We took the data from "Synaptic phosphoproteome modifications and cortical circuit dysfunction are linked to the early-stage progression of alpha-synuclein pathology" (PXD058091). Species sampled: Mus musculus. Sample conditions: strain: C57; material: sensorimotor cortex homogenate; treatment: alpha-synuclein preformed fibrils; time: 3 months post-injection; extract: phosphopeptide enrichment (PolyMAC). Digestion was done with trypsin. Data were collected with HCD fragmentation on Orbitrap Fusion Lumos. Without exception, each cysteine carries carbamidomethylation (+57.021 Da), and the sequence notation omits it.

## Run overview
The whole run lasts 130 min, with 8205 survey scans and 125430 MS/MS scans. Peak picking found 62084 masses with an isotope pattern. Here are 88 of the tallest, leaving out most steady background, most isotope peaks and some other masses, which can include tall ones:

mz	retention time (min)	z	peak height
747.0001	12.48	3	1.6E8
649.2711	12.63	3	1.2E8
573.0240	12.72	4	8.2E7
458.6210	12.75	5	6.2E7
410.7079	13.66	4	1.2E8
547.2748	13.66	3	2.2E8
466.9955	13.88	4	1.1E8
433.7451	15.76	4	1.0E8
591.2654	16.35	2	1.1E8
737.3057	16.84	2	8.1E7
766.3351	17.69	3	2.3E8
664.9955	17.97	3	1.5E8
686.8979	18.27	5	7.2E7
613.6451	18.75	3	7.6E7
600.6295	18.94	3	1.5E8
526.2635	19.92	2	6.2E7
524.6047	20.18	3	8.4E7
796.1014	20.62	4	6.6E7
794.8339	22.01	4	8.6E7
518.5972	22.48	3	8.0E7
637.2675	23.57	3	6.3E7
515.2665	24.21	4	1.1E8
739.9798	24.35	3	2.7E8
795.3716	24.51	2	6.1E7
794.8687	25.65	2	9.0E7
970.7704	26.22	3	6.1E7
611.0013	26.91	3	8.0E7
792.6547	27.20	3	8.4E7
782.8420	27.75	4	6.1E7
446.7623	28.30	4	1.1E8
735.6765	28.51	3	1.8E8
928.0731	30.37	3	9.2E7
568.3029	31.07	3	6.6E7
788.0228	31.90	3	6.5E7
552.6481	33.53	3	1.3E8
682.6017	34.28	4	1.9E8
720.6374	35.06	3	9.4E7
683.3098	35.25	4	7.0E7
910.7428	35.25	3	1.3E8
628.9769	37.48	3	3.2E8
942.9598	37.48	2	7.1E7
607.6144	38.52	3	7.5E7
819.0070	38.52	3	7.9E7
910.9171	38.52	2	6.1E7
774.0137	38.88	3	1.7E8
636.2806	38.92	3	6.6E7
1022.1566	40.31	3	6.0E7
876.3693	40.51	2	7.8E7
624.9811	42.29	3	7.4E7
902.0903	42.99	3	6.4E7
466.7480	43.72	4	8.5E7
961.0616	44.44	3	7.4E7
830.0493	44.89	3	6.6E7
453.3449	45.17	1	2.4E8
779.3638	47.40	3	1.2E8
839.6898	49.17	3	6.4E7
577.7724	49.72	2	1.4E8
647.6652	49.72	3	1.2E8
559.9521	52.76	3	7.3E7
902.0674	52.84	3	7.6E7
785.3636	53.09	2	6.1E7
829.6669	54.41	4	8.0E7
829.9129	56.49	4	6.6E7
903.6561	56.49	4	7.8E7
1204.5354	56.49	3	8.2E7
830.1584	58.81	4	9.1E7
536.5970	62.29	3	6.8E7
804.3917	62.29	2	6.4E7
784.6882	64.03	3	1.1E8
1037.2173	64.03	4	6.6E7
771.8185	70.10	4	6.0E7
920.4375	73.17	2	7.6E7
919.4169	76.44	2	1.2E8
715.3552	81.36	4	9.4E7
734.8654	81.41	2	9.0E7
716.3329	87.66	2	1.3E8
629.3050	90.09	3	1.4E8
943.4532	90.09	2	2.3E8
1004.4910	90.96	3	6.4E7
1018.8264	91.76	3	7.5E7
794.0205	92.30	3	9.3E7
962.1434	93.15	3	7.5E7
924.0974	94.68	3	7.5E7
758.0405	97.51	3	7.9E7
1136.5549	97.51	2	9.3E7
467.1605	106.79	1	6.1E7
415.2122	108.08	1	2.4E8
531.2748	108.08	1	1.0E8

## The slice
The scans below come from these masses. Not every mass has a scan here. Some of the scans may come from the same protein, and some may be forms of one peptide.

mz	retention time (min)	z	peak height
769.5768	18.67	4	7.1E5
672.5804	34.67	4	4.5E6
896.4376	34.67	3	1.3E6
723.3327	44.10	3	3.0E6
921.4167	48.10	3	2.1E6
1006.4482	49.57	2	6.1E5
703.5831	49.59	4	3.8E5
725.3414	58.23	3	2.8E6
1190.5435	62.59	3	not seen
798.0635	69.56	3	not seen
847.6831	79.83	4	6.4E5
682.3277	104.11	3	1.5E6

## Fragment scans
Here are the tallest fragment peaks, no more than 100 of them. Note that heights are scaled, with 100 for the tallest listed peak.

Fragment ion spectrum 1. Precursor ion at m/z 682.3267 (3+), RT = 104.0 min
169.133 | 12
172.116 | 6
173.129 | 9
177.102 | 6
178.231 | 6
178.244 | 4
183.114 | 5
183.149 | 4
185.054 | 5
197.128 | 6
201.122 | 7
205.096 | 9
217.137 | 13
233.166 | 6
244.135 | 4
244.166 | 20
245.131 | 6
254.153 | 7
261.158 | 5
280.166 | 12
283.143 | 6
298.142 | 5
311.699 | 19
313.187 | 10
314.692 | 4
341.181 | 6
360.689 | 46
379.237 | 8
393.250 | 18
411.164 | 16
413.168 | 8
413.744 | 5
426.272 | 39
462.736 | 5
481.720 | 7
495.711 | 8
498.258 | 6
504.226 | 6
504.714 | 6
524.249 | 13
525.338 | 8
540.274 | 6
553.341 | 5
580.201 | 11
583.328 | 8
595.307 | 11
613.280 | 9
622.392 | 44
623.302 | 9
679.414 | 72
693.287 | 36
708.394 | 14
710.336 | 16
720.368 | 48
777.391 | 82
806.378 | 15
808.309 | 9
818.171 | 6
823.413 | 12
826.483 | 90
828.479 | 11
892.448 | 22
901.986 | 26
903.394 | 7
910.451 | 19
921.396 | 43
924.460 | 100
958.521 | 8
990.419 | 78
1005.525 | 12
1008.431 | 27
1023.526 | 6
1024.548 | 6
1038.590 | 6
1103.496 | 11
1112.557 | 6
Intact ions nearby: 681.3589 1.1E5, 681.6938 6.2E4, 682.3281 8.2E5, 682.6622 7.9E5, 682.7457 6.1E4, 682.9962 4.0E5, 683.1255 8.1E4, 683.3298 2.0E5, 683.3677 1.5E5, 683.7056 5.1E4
Match: LPS(ph)ISDLDSIFGPVLS(ph)PK
Probability: 80%
Other candidates: LPSIS(ph)DLDSIFGPVLS(ph)PK (15%)
The fragments leave the site open.
What each peak is under the best match:
m/z 169.133: internal PV-CO
m/z 173.129: internal IS-CO
m/z 177.102: internal FG-CO
m/z 183.114: internal IS-H2O
m/z 183.149: a2+
m/z 197.128: internal PV
m/z 201.122: internal IS
m/z 205.096: internal FG
m/z 233.166: internal IF-CO
m/z 244.166: y2+
m/z 254.153: internal GPV
m/z 261.158: internal IF
m/z 280.166: b3-H3PO4+
m/z 311.699: y6-H3PO4++
m/z 313.187: y3-H3PO4+
m/z 360.689: y6++
m/z 393.250: b4-H3PO4+
m/z 411.164: y3+
m/z 413.744: y8-H3PO4++
m/z 426.272: y4-H3PO4+
m/z 462.736: y8++
m/z 524.249: y4+
m/z 525.338: y5-H3PO4+
m/z 580.201: internal PS(ph)ISD
m/z 595.307: b6-H3PO4+
m/z 622.392: y6-H3PO4+
m/z 679.414: y7-H3PO4+
m/z 693.287: b6+
m/z 708.394: b7-H3PO4+
m/z 720.368: y6+
m/z 777.391: y7+
m/z 806.378: b7+
m/z 826.483: y8-H3PO4+
m/z 903.394: b8-H2O+
m/z 910.451: b9-H3PO4+
m/z 921.396: b8+
m/z 924.460: y8+
m/z 990.419: b9-H2O+
m/z 1008.431: b9+
m/z 1103.496: b10-H2O+

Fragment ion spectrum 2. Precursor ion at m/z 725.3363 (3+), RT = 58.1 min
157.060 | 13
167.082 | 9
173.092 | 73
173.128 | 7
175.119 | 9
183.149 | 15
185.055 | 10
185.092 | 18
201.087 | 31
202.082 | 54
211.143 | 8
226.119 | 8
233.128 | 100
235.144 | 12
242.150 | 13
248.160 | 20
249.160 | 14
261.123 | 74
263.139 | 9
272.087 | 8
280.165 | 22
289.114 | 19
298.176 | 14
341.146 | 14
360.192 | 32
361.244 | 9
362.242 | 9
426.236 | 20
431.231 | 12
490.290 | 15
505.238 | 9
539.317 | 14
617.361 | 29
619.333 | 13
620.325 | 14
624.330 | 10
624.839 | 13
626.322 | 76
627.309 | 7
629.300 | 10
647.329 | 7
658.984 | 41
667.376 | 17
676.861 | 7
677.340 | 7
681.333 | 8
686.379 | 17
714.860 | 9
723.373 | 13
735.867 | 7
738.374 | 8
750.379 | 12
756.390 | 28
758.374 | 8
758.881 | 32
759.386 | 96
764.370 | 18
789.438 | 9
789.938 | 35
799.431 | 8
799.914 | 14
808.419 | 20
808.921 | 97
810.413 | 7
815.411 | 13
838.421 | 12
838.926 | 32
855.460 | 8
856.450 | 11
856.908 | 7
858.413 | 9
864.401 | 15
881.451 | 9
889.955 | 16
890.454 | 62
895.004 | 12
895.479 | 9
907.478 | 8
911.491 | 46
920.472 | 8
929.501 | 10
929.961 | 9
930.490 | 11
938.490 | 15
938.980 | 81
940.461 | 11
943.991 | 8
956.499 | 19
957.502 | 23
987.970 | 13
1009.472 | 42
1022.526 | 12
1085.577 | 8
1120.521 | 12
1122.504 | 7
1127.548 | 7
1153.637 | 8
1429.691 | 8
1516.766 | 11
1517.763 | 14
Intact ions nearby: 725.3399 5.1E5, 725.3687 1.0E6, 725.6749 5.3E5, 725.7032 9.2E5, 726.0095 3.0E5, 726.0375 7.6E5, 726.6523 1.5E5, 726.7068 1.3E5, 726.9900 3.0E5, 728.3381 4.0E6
Match: AEPYVAS(ph)EYKTVHEELTK
Probability: 85%
Other candidates: something unlisted (15%)
What each peak is:
m/z 173.092: a2+
m/z 201.087: b2+
m/z 248.160: y2+
m/z 361.244: y3+
m/z 490.290: y4+
m/z 619.333: y5+
m/z 624.330: y10++
m/z 723.373: y12-H3PO4++
m/z 738.374: y6-H2O+
m/z 756.390: y6+
m/z 758.881: y13-H3PO4++
m/z 808.419: y14-H3PO4++
m/z 838.421: y7-NH3+
m/z 855.460: y7+
m/z 858.413: b15-H3PO4++
m/z 889.955: y15-H3PO4++
m/z 938.490: y8-H2O+
m/z 956.499: y8+
m/z 957.502: y8+ 13C
m/z 1120.521: b10-H3PO4+
m/z 1516.766: y13-H3PO4+
m/z 1517.763: y13-H3PO4+ 13C

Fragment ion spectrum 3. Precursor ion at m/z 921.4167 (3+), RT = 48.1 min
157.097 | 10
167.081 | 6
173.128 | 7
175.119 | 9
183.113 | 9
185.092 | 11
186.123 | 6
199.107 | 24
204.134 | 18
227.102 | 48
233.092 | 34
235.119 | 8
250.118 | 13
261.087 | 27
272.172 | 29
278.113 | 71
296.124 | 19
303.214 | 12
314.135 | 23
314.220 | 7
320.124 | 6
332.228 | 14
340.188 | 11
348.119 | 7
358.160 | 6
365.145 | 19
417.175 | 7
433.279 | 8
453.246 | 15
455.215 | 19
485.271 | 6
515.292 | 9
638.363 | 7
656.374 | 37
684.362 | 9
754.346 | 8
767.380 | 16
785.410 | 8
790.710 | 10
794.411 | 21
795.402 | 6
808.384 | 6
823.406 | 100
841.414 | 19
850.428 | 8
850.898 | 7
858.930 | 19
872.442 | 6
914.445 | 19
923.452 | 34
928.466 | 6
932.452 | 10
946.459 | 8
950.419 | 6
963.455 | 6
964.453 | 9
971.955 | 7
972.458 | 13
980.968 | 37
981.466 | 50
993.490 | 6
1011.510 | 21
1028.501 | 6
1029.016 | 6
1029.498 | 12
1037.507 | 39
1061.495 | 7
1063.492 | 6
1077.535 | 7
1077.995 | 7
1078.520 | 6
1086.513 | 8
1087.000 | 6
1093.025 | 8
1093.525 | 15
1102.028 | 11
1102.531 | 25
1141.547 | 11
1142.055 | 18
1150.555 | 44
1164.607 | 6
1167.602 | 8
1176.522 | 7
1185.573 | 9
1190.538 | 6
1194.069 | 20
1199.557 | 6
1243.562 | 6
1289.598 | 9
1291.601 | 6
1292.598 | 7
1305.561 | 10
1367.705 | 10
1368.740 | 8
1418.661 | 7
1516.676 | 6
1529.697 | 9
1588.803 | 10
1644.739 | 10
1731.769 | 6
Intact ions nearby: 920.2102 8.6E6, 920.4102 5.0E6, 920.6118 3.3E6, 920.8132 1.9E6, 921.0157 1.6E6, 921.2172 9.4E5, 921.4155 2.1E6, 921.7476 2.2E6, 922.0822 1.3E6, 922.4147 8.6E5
Match: YNSPELDEEGYSIRPEEPGS(ph)TKGK
Probability: 95%
What each peak is:
m/z 186.123: y2-H2O+
m/z 204.134: y2+
m/z 250.118: a2+
m/z 261.087: b2-NH3+
m/z 278.113: b2+
m/z 296.124: internal SPE-H2O
m/z 314.135: internal SPE
m/z 314.220: y3-H2O+
m/z 332.228: y3+
m/z 340.188: internal PEL
m/z 348.119: b3-NH3+
m/z 358.160: internal ELD
m/z 365.145: b3+
m/z 433.279: y4+
m/z 455.215: internal PELD
m/z 656.374: y7-H3PO4+
m/z 684.362: y13-H3PO4++
m/z 754.346: y7+
m/z 785.410: y8-H3PO4+
m/z 794.411: y15-H3PO4++
m/z 858.930: y16-H3PO4++
m/z 914.445: y9-H3PO4+
m/z 923.452: y17-H3PO4++
m/z 972.458: y17++
m/z 980.968: y18-H3PO4++
m/z 981.466: y18-H3PO4++ 13C
m/z 1011.510: y10-H3PO4+
m/z 1037.507: y19-H3PO4++
m/z 1077.995: y19-NH3++
m/z 1086.513: y19++
m/z 1102.028: y20-H3PO4++
m/z 1102.531: y20-H3PO4++ 13C
m/z 1150.555: y21-H3PO4++
m/z 1167.602: y11-H3PO4+
m/z 1190.538: y21-H2O++
m/z 1194.069: y22-H3PO4++
m/z 1199.557: y21++
m/z 1367.705: y13-H3PO4+

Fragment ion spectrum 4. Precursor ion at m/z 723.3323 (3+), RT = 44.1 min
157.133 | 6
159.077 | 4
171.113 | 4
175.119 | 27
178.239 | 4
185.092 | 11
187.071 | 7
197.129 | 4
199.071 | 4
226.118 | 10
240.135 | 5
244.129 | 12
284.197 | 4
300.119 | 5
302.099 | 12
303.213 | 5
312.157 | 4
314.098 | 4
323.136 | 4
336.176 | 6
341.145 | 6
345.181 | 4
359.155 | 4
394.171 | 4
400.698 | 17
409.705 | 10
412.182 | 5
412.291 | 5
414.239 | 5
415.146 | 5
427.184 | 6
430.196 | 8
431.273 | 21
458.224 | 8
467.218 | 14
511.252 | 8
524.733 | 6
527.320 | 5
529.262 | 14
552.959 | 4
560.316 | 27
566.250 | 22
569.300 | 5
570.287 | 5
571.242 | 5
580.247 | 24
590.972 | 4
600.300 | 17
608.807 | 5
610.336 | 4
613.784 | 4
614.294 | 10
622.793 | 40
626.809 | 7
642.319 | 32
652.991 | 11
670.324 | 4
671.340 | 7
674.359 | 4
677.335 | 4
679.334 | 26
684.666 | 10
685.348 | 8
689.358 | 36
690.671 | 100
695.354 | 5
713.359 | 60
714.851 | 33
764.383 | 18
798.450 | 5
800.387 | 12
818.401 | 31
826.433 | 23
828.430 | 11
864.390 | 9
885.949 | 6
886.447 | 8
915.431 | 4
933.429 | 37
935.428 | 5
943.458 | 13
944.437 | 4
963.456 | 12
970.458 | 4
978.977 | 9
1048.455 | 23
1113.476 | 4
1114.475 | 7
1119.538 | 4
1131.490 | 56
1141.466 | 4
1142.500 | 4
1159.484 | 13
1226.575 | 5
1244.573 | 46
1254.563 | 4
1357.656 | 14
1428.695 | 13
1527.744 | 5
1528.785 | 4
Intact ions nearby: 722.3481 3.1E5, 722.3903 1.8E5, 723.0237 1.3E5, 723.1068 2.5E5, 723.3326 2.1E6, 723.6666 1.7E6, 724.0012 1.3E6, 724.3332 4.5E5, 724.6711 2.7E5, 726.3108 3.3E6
Match: (ac)-AADDKVAILT(ph)DDEEEQKR
Probability: 99%
What each peak is:
m/z 159.077: internal AD-CO
m/z 171.113: internal VA
m/z 175.119: y1+
m/z 185.092: b2+
m/z 187.071: internal AD
m/z 244.129: internal DK
m/z 284.197: internal VAI
m/z 300.119: b3+
m/z 302.099: internal ADD
m/z 303.213: y2+
m/z 336.176: y5-H2O++
m/z 345.181: y5++
m/z 359.155: internal DDK
m/z 400.698: y6-H2O++
m/z 409.705: y6++
m/z 412.291: internal KVAI
m/z 415.146: b4+
m/z 430.196: internal ADDK
m/z 431.273: y3+
m/z 458.224: internal DDKV
m/z 467.218: y7++
m/z 524.733: y8++
m/z 560.316: y4+
m/z 566.250: y9-H3PO4++
m/z 622.793: y10-H3PO4++
m/z 626.809: b12-H3PO4++
m/z 679.334: y11-H3PO4++
m/z 689.358: y5+
m/z 690.671: parent-H3PO4+++
m/z 714.851: y12-H3PO4++
m/z 764.383: y13-H3PO4++
m/z 800.387: y6-H2O+
m/z 818.401: y6+
m/z 826.433: b8+
m/z 828.430: y14-H3PO4++
m/z 885.949: y15-H3PO4++
m/z 886.447: y15-H3PO4++ 13C
m/z 933.429: y7+
m/z 943.458: y16-H3PO4++
m/z 978.977: y17-H3PO4++
m/z 1048.455: y8+
m/z 1131.490: y9-H3PO4+
m/z 1244.573: y10-H3PO4+
m/z 1357.656: y11-H3PO4+
m/z 1428.695: y12-H3PO4+

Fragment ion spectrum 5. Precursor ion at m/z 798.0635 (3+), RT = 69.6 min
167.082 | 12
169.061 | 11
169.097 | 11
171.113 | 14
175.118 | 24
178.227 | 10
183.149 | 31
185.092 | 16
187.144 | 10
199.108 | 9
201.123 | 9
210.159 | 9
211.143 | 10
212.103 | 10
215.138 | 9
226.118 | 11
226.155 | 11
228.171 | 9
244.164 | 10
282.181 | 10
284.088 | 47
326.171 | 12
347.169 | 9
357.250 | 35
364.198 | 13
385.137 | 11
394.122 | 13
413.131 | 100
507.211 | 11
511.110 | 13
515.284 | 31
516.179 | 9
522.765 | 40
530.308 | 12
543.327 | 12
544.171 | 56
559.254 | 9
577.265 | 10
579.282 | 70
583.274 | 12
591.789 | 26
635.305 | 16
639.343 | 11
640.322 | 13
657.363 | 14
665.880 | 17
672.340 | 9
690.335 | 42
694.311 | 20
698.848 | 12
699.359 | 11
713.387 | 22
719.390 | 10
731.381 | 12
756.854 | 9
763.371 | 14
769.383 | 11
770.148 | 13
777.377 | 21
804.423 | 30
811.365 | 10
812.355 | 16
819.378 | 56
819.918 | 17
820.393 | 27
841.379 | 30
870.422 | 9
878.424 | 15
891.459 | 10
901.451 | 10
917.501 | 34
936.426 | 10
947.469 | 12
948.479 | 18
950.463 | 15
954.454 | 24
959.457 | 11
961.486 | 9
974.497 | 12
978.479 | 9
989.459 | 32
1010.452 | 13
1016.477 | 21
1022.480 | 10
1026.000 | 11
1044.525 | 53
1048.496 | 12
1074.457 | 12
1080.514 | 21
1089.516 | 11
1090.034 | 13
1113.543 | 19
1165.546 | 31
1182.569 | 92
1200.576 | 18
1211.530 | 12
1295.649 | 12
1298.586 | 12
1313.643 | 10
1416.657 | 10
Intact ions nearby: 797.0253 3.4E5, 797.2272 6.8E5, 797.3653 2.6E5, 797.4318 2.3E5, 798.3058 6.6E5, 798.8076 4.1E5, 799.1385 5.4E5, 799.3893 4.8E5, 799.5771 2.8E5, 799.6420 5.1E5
Match: KVAEQTFIKDDYLETLSS(ph)PK
Probability: 55%
Other candidates: KVAEQTFIKDDYLETLS(ph)SPK (25%); KVAEQTFIKDDYLET(ph)LSSPK (10%)
The fragments leave the site open.
What each peak is under the best match:
m/z 210.159: b2-H2O+
m/z 211.143: b2-NH3+
m/z 226.155: y2-H2O+
m/z 228.171: b2+
m/z 244.164: y2+
m/z 282.181: b3-NH3+
m/z 559.254: y9++
m/z 639.343: b6-H2O+
m/z 640.322: b6-NH3+
m/z 657.363: b6+
m/z 694.311: y6-H2O+
m/z 804.423: b7+
m/z 841.379: y7+
m/z 891.459: b15++
m/z 917.501: b8+
m/z 936.426: y8-H2O+
m/z 954.454: y8+
m/z 1026.000: b18-H3PO4++

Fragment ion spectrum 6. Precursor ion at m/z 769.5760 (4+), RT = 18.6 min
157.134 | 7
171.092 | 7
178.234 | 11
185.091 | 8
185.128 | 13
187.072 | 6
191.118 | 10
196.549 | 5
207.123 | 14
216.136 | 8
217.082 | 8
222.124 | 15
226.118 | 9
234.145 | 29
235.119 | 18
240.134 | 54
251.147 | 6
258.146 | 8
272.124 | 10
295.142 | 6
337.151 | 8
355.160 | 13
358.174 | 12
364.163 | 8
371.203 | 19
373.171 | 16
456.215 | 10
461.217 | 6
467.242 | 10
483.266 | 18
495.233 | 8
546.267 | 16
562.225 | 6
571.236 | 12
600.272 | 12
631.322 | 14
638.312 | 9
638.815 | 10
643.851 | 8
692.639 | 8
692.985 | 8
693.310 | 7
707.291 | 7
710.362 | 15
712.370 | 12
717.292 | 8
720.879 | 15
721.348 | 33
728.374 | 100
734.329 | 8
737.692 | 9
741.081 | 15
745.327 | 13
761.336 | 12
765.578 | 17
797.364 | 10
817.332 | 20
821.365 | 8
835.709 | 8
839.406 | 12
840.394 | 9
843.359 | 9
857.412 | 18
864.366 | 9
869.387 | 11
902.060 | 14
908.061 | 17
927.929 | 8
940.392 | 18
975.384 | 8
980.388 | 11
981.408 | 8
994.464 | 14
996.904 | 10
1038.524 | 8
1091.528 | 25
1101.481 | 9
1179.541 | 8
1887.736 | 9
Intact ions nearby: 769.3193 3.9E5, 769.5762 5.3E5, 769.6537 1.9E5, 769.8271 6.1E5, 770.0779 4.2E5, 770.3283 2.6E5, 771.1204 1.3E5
Match: EKDTDSTGS(ph)PDRDGMQPSPHEPPYHSK
Probability: 65%
Other candidates: EKDTDS(ph)TGSPDRDGMQPSPHEPPYHSK (10%); EKDTDST(ph)GSPDRDGMQPSPHEPPYHSK (5%); something unlisted (20%)
The fragments leave the site open.
What each peak is under the best match:
m/z 185.091: internal PS
m/z 207.123: internal PH-CO
m/z 216.136: y2-H2O+
m/z 217.082: internal DT
m/z 226.118: internal QP
m/z 234.145: y2+
m/z 235.119: internal PH
m/z 240.134: b2-H2O+
m/z 258.146: b2+
m/z 355.160: b3-H2O+
m/z 358.174: internal PPY
m/z 364.163: internal PHE
m/z 371.203: y3+
m/z 373.171: b3+
m/z 456.215: b4-H2O+
m/z 461.217: internal PHEP
m/z 495.233: internal PPYH
m/z 546.267: y9++
m/z 571.236: b5-H2O+
m/z 631.322: y5+
m/z 638.312: y11++
m/z 638.815: y11++ 13C
m/z 710.362: y6-H2O+
m/z 728.374: y6+
m/z 817.332: b8-NH3+
m/z 839.406: y7-H2O+
m/z 840.394: y7-NH3+
m/z 857.412: y7+
m/z 994.464: y8+
m/z 1091.528: y9+

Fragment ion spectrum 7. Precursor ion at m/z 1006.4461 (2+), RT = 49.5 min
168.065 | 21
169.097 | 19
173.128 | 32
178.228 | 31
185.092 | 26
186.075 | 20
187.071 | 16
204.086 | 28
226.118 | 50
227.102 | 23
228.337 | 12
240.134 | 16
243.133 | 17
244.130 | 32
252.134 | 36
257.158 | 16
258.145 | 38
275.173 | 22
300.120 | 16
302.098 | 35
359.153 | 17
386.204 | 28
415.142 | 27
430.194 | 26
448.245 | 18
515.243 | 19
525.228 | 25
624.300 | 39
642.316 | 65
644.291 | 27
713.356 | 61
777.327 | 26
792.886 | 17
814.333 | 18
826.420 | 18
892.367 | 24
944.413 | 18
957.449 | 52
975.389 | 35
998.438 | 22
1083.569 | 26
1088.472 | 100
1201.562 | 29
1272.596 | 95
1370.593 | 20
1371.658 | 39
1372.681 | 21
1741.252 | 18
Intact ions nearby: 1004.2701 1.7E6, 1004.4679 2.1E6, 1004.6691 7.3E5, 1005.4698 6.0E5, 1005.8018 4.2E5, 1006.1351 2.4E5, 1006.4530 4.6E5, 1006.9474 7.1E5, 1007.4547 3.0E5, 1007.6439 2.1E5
Relative to scan 4, the neutral mass is about 156.10 Da lighter. Shared peaks include scan 4's b2+, b3+, b4+ and b8+. Moved by the same mass: scan 4's y3+ to 275.173 (y2+ here), y7+ to 777.327 (y6+ here), y8+ to 892.367 (y7+ here).
Match: (ac)-AADDKVAILT(ph)DDEEEQK
Probability: 99%
What each peak is:
m/z 185.092: b2+
m/z 187.071: internal AD
m/z 244.130: internal DK
m/z 258.145: y2-NH3+
m/z 275.173: y2+
m/z 300.120: b3+
m/z 302.098: internal ADD
m/z 386.204: y3-H2O+
m/z 415.142: b4+
m/z 430.194: internal ADDK
m/z 515.243: y4-H2O+
m/z 525.228: b5-H2O+
m/z 624.300: b6-H2O+
m/z 642.316: b6+
m/z 644.291: y5-H2O+
m/z 713.356: b7+
m/z 777.327: y6+
m/z 826.420: b8+
m/z 892.367: y7+
m/z 957.449: parent-H3PO4++
m/z 975.389: y8-H3PO4+
m/z 1088.472: y9-H3PO4+
m/z 1201.562: y10-H3PO4+
m/z 1272.596: y11-H3PO4+
m/z 1370.593: y11+
m/z 1371.658: y12-H3PO4+

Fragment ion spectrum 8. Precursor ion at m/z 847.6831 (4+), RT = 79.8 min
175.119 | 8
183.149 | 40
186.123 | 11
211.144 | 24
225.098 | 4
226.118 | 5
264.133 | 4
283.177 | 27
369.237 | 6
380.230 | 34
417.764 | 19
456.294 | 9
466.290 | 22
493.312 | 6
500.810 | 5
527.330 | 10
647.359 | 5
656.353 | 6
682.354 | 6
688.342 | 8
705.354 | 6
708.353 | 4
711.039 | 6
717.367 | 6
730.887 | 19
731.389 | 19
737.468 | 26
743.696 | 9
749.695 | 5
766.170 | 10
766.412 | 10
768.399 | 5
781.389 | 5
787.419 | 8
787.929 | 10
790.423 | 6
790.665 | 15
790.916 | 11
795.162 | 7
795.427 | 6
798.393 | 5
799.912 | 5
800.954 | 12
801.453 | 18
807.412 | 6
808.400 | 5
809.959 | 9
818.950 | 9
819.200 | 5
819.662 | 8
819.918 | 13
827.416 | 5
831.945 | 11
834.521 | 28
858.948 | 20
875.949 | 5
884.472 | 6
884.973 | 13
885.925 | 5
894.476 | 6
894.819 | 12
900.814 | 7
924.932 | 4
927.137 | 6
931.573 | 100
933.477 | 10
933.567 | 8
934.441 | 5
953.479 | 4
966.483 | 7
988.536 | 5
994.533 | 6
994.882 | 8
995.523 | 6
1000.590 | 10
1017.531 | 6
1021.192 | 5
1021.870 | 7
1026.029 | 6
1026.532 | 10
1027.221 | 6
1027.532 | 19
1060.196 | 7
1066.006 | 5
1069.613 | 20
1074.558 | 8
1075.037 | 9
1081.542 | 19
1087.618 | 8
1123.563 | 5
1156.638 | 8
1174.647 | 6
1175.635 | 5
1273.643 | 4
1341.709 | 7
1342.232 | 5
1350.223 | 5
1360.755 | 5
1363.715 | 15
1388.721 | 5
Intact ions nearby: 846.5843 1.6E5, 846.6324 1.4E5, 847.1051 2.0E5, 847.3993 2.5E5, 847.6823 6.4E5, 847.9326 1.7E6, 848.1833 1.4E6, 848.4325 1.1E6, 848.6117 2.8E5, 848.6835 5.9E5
Match: LPPGKPGVGDVSRPFS(ph)PPIHSSS(ph)PPPIAPLAR
Probability: 70%
Other candidates: LPPGKPGVGDVS(ph)RPFSPPIHSSS(ph)PPPIAPLAR (10%); something unlisted (20%)
The fragments leave the site open.
What each peak is under the best match:
m/z 175.119: y1+
m/z 183.149: a2+
m/z 186.123: internal GK
m/z 211.144: b2+
m/z 225.098: internal HS
m/z 283.177: internal PGK
m/z 369.237: y7++
m/z 380.230: internal PPGK
m/z 417.764: y8++
m/z 456.294: y4+
m/z 466.290: y9++
m/z 493.312: b5+
m/z 527.330: y5+
m/z 705.354: y13++
m/z 737.468: y7+
m/z 809.959: y16-H3PO4++
m/z 827.416: b16-H2O++
m/z 834.521: y8+
m/z 858.948: y16++
m/z 931.573: y9+
m/z 933.477: b18++
m/z 1000.590: y10-H3PO4+
m/z 1081.542: y10-NH3+
m/z 1087.618: y11-H3PO4+

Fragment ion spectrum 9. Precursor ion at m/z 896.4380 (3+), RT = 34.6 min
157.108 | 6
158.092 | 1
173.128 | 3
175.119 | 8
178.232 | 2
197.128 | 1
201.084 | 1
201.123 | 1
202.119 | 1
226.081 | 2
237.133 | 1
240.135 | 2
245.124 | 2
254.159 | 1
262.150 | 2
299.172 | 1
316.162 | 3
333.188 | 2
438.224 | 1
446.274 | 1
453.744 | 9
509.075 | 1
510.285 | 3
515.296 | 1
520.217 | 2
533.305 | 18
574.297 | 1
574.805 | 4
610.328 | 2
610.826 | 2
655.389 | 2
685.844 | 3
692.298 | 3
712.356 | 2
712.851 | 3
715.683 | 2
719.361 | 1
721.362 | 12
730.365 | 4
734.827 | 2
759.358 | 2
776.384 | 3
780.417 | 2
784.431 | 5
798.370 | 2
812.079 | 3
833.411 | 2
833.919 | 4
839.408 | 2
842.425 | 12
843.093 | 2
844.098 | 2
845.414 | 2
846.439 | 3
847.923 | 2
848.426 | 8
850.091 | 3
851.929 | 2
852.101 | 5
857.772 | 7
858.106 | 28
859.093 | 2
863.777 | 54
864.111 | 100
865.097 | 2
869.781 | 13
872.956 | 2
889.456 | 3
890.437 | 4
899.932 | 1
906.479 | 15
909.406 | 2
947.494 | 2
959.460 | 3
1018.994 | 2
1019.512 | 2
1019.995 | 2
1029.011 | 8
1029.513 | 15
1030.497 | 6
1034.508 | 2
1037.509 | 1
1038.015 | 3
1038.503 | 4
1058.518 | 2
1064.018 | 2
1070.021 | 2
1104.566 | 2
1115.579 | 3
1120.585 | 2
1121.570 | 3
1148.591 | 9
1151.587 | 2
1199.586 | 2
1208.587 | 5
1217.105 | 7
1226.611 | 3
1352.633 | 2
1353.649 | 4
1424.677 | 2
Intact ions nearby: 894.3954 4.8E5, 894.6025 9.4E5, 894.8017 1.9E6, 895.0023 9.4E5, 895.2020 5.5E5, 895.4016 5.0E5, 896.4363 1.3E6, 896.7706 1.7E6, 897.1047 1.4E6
Match: RPVVTTHDLEAPSRANS(ph)QDSLASR
Probability: 99%
What each peak is:
m/z 157.108: y1-H2O+
m/z 158.092: y1-NH3+
m/z 173.128: internal VT-CO
m/z 175.119: y1+
m/z 197.128: internal PV
m/z 201.123: internal VT
m/z 237.133: b2-NH3+
m/z 245.124: y2-NH3+
m/z 254.159: b2+
m/z 262.150: y2+
m/z 316.162: y3-NH3+
m/z 333.188: y3+
m/z 446.274: y4+
m/z 453.744: b8++
m/z 510.285: b9++
m/z 515.296: y5-H2O+
m/z 520.217: y9-H2O++
m/z 533.305: y5+
m/z 574.805: b10++
m/z 610.328: b11++
m/z 610.826: b11++ 13C
m/z 685.844: y13-H3PO4++
m/z 721.362: y14-H3PO4++
m/z 734.827: y13++
m/z 759.358: y7-NH3+
m/z 776.384: y7+
m/z 780.417: b14++
m/z 842.425: y16-H3PO4++
m/z 845.414: y8-H3PO4+
m/z 863.777: parent-H3PO4+++
m/z 864.111: parent-H3PO4+++ 13C
m/z 872.956: b16++
m/z 889.456: b8-NH3+
m/z 890.437: parent-H2O+++
m/z 899.932: y17-H3PO4++
m/z 906.479: b8+
m/z 959.460: y9-H3PO4+
m/z 1018.994: y19-H3PO4++
m/z 1029.011: b19-H3PO4++
m/z 1029.513: b19-H3PO4++ 13C
m/z 1030.497: y10-H3PO4+
m/z 1148.591: b10+
m/z 1217.105: y23-H3PO4++

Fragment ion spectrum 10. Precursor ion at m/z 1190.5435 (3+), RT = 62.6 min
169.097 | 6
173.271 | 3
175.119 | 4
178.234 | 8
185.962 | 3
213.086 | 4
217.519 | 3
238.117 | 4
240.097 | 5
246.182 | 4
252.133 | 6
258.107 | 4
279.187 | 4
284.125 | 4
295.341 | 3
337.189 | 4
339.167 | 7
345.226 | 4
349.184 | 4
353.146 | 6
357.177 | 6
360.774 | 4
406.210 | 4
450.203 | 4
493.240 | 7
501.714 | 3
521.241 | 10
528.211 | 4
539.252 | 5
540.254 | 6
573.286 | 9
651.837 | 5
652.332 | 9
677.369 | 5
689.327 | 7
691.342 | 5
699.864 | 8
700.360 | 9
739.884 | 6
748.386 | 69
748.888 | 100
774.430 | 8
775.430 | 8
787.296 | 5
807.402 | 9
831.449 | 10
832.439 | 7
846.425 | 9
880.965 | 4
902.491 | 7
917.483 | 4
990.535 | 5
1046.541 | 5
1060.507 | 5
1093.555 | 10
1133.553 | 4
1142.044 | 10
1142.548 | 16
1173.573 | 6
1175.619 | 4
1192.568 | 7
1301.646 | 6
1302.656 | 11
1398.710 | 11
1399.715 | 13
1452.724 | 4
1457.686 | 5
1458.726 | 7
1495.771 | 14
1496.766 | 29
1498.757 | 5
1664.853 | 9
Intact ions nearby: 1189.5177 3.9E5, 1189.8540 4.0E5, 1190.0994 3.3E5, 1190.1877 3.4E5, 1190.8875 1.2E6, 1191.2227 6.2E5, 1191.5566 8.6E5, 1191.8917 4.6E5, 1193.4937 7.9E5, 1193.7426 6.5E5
Match: EQVVT(ph)PPAASDIPADS(ph)PAPAPPGPTGSAGPPGPPGPR
Probability: 65%
Other candidates: EQVVT(ph)PPAAS(ph)DIPADSPAPAPPGPTGSAGPPGPPGPR (15%); EQVVTPPAAS(ph)DIPADS(ph)PAPAPPGPTGSAGPPGPPGPR (5%)
The fragments leave the site open.
What each peak is under the best match:
m/z 175.119: y1+
m/z 240.097: b2-H2O+
m/z 252.133: internal PPG
m/z 258.107: b2+
m/z 284.125: internal PAD
m/z 337.189: internal PPAA
m/z 339.167: b3-H2O+
m/z 357.177: b3+
m/z 406.210: internal PGPPG
m/z 677.369: y7+
m/z 691.342: y16-NH3++
m/z 699.864: y16++
m/z 700.360: y16++ 13C
m/z 739.884: y17-NH3++
m/z 748.386: y17++
m/z 748.888: y17++ 13C
m/z 774.430: y8+
m/z 831.449: y9+
m/z 832.439: y19++
m/z 902.491: y10+
m/z 1046.541: y12+
m/z 1301.646: y15+
m/z 1398.710: y16+
m/z 1399.715: y16+ 13C
m/z 1495.771: y17+

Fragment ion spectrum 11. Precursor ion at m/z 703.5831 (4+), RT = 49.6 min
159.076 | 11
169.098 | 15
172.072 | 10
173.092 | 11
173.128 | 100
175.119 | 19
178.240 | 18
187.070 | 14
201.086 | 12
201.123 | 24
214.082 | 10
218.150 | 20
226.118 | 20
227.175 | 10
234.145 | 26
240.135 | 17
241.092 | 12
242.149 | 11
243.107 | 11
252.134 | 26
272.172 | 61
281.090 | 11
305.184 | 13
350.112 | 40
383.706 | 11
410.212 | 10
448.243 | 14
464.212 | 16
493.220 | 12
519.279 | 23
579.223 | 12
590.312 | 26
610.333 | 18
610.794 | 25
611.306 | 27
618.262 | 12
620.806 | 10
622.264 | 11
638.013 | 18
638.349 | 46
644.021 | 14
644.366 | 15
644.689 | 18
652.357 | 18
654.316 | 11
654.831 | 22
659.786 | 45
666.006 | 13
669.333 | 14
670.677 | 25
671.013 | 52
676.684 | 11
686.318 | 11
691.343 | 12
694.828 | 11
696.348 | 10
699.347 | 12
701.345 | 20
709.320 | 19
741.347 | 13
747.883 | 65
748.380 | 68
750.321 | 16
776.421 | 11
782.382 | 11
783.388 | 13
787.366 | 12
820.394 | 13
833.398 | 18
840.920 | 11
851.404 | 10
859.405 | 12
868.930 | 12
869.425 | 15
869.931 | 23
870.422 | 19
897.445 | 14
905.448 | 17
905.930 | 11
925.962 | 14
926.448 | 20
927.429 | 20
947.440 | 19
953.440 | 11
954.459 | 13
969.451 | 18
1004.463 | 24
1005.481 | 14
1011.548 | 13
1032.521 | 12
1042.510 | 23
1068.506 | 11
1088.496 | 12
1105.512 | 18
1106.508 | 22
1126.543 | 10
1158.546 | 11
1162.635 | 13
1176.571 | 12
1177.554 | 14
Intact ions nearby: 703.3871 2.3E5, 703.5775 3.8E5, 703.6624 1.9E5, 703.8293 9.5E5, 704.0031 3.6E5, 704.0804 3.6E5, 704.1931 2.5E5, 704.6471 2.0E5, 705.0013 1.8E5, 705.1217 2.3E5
Match: TVPAT(ph)PPRTGS(ph)PLTVATGNDQAATEAK
Probability: 55%
Other candidates: T(ph)VPATPPRTGS(ph)PLTVATGNDQAATEAK (10%); TVPATPPRT(ph)GS(ph)PLTVATGNDQAATEAK (10%); T(ph)VPAT(ph)PPRTGSPLTVATGNDQAATEAK (5%); something unlisted (20%)
The fragments leave the site open.
What each peak is under the best match:
m/z 173.128: a2+
m/z 201.123: b2+
m/z 218.150: y2+
m/z 350.112: internal PAT(ph)
m/z 448.243: y4+
m/z 519.279: y5+
m/z 590.312: y6+
m/z 669.333: b13-H3PO4++
m/z 701.345: y7-NH3+
m/z 709.320: b13-H2O++
m/z 833.398: y8+
m/z 947.440: y9+
m/z 1004.463: y10+
m/z 1088.496: y11-NH3+
m/z 1105.512: y11+
m/z 1106.508: y11+ 13C
m/z 1158.546: y12-H2O+

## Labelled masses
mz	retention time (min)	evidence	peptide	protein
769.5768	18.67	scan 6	EKDTDSTGS(ph)PDRDGMQPSPHEPPYHSK (uncertain)	Sgip1, if the peptide is right
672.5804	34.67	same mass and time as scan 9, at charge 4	RPVVTTHDLEAPSRANS(ph)QDSLASR	Map1s
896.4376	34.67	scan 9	RPVVTTHDLEAPSRANS(ph)QDSLASR	Map1s
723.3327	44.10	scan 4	(ac)-AADDKVAILT(ph)DDEEEQKR	Mfsd6
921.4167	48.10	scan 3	YNSPELDEEGYSIRPEEPGS(ph)TKGK	Sgip1
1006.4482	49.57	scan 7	(ac)-AADDKVAILT(ph)DDEEEQK	Mfsd6
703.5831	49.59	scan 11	TVPAT(ph)PPRTGS(ph)PLTVATGNDQAATEAK (uncertain)	Sgip1, if the peptide is right
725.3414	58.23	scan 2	AEPYVAS(ph)EYKTVHEELTK	Dock9
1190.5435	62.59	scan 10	EQVVT(ph)PPAASDIPADS(ph)PAPAPPGPTGSAGPPGPPGPR (site uncertain)	Sgip1
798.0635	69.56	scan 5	KVAEQTFIKDDYLETLSS(ph)PK (site uncertain)	Sgip1
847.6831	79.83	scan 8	LPPGKPGVGDVSRPFS(ph)PPIHSSS(ph)PPPIAPLAR (uncertain)	Sgip1, if the peptide is right
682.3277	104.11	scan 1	LPS(ph)ISDLDSIFGPVLS(ph)PK (site uncertain)	Sgip1

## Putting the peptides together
- Scans 1, 3, 5 and 10: 4 peptides of SH3-containing GRB2-like protein 3-interacting protein 1 (Sgip1, Q8VD37). These scans cover residues 76-99, 285-302, 331-367 and 381-400 of its 806 residues. Scans 6, 8 and 11 may belong here too.
- Scans 4 and 7: 2 peptides of Major facilitator superfamily domain-containing protein 6 (Mfsd6, Q8CBH5). These scans cover residues 2-19 of its 775 residues.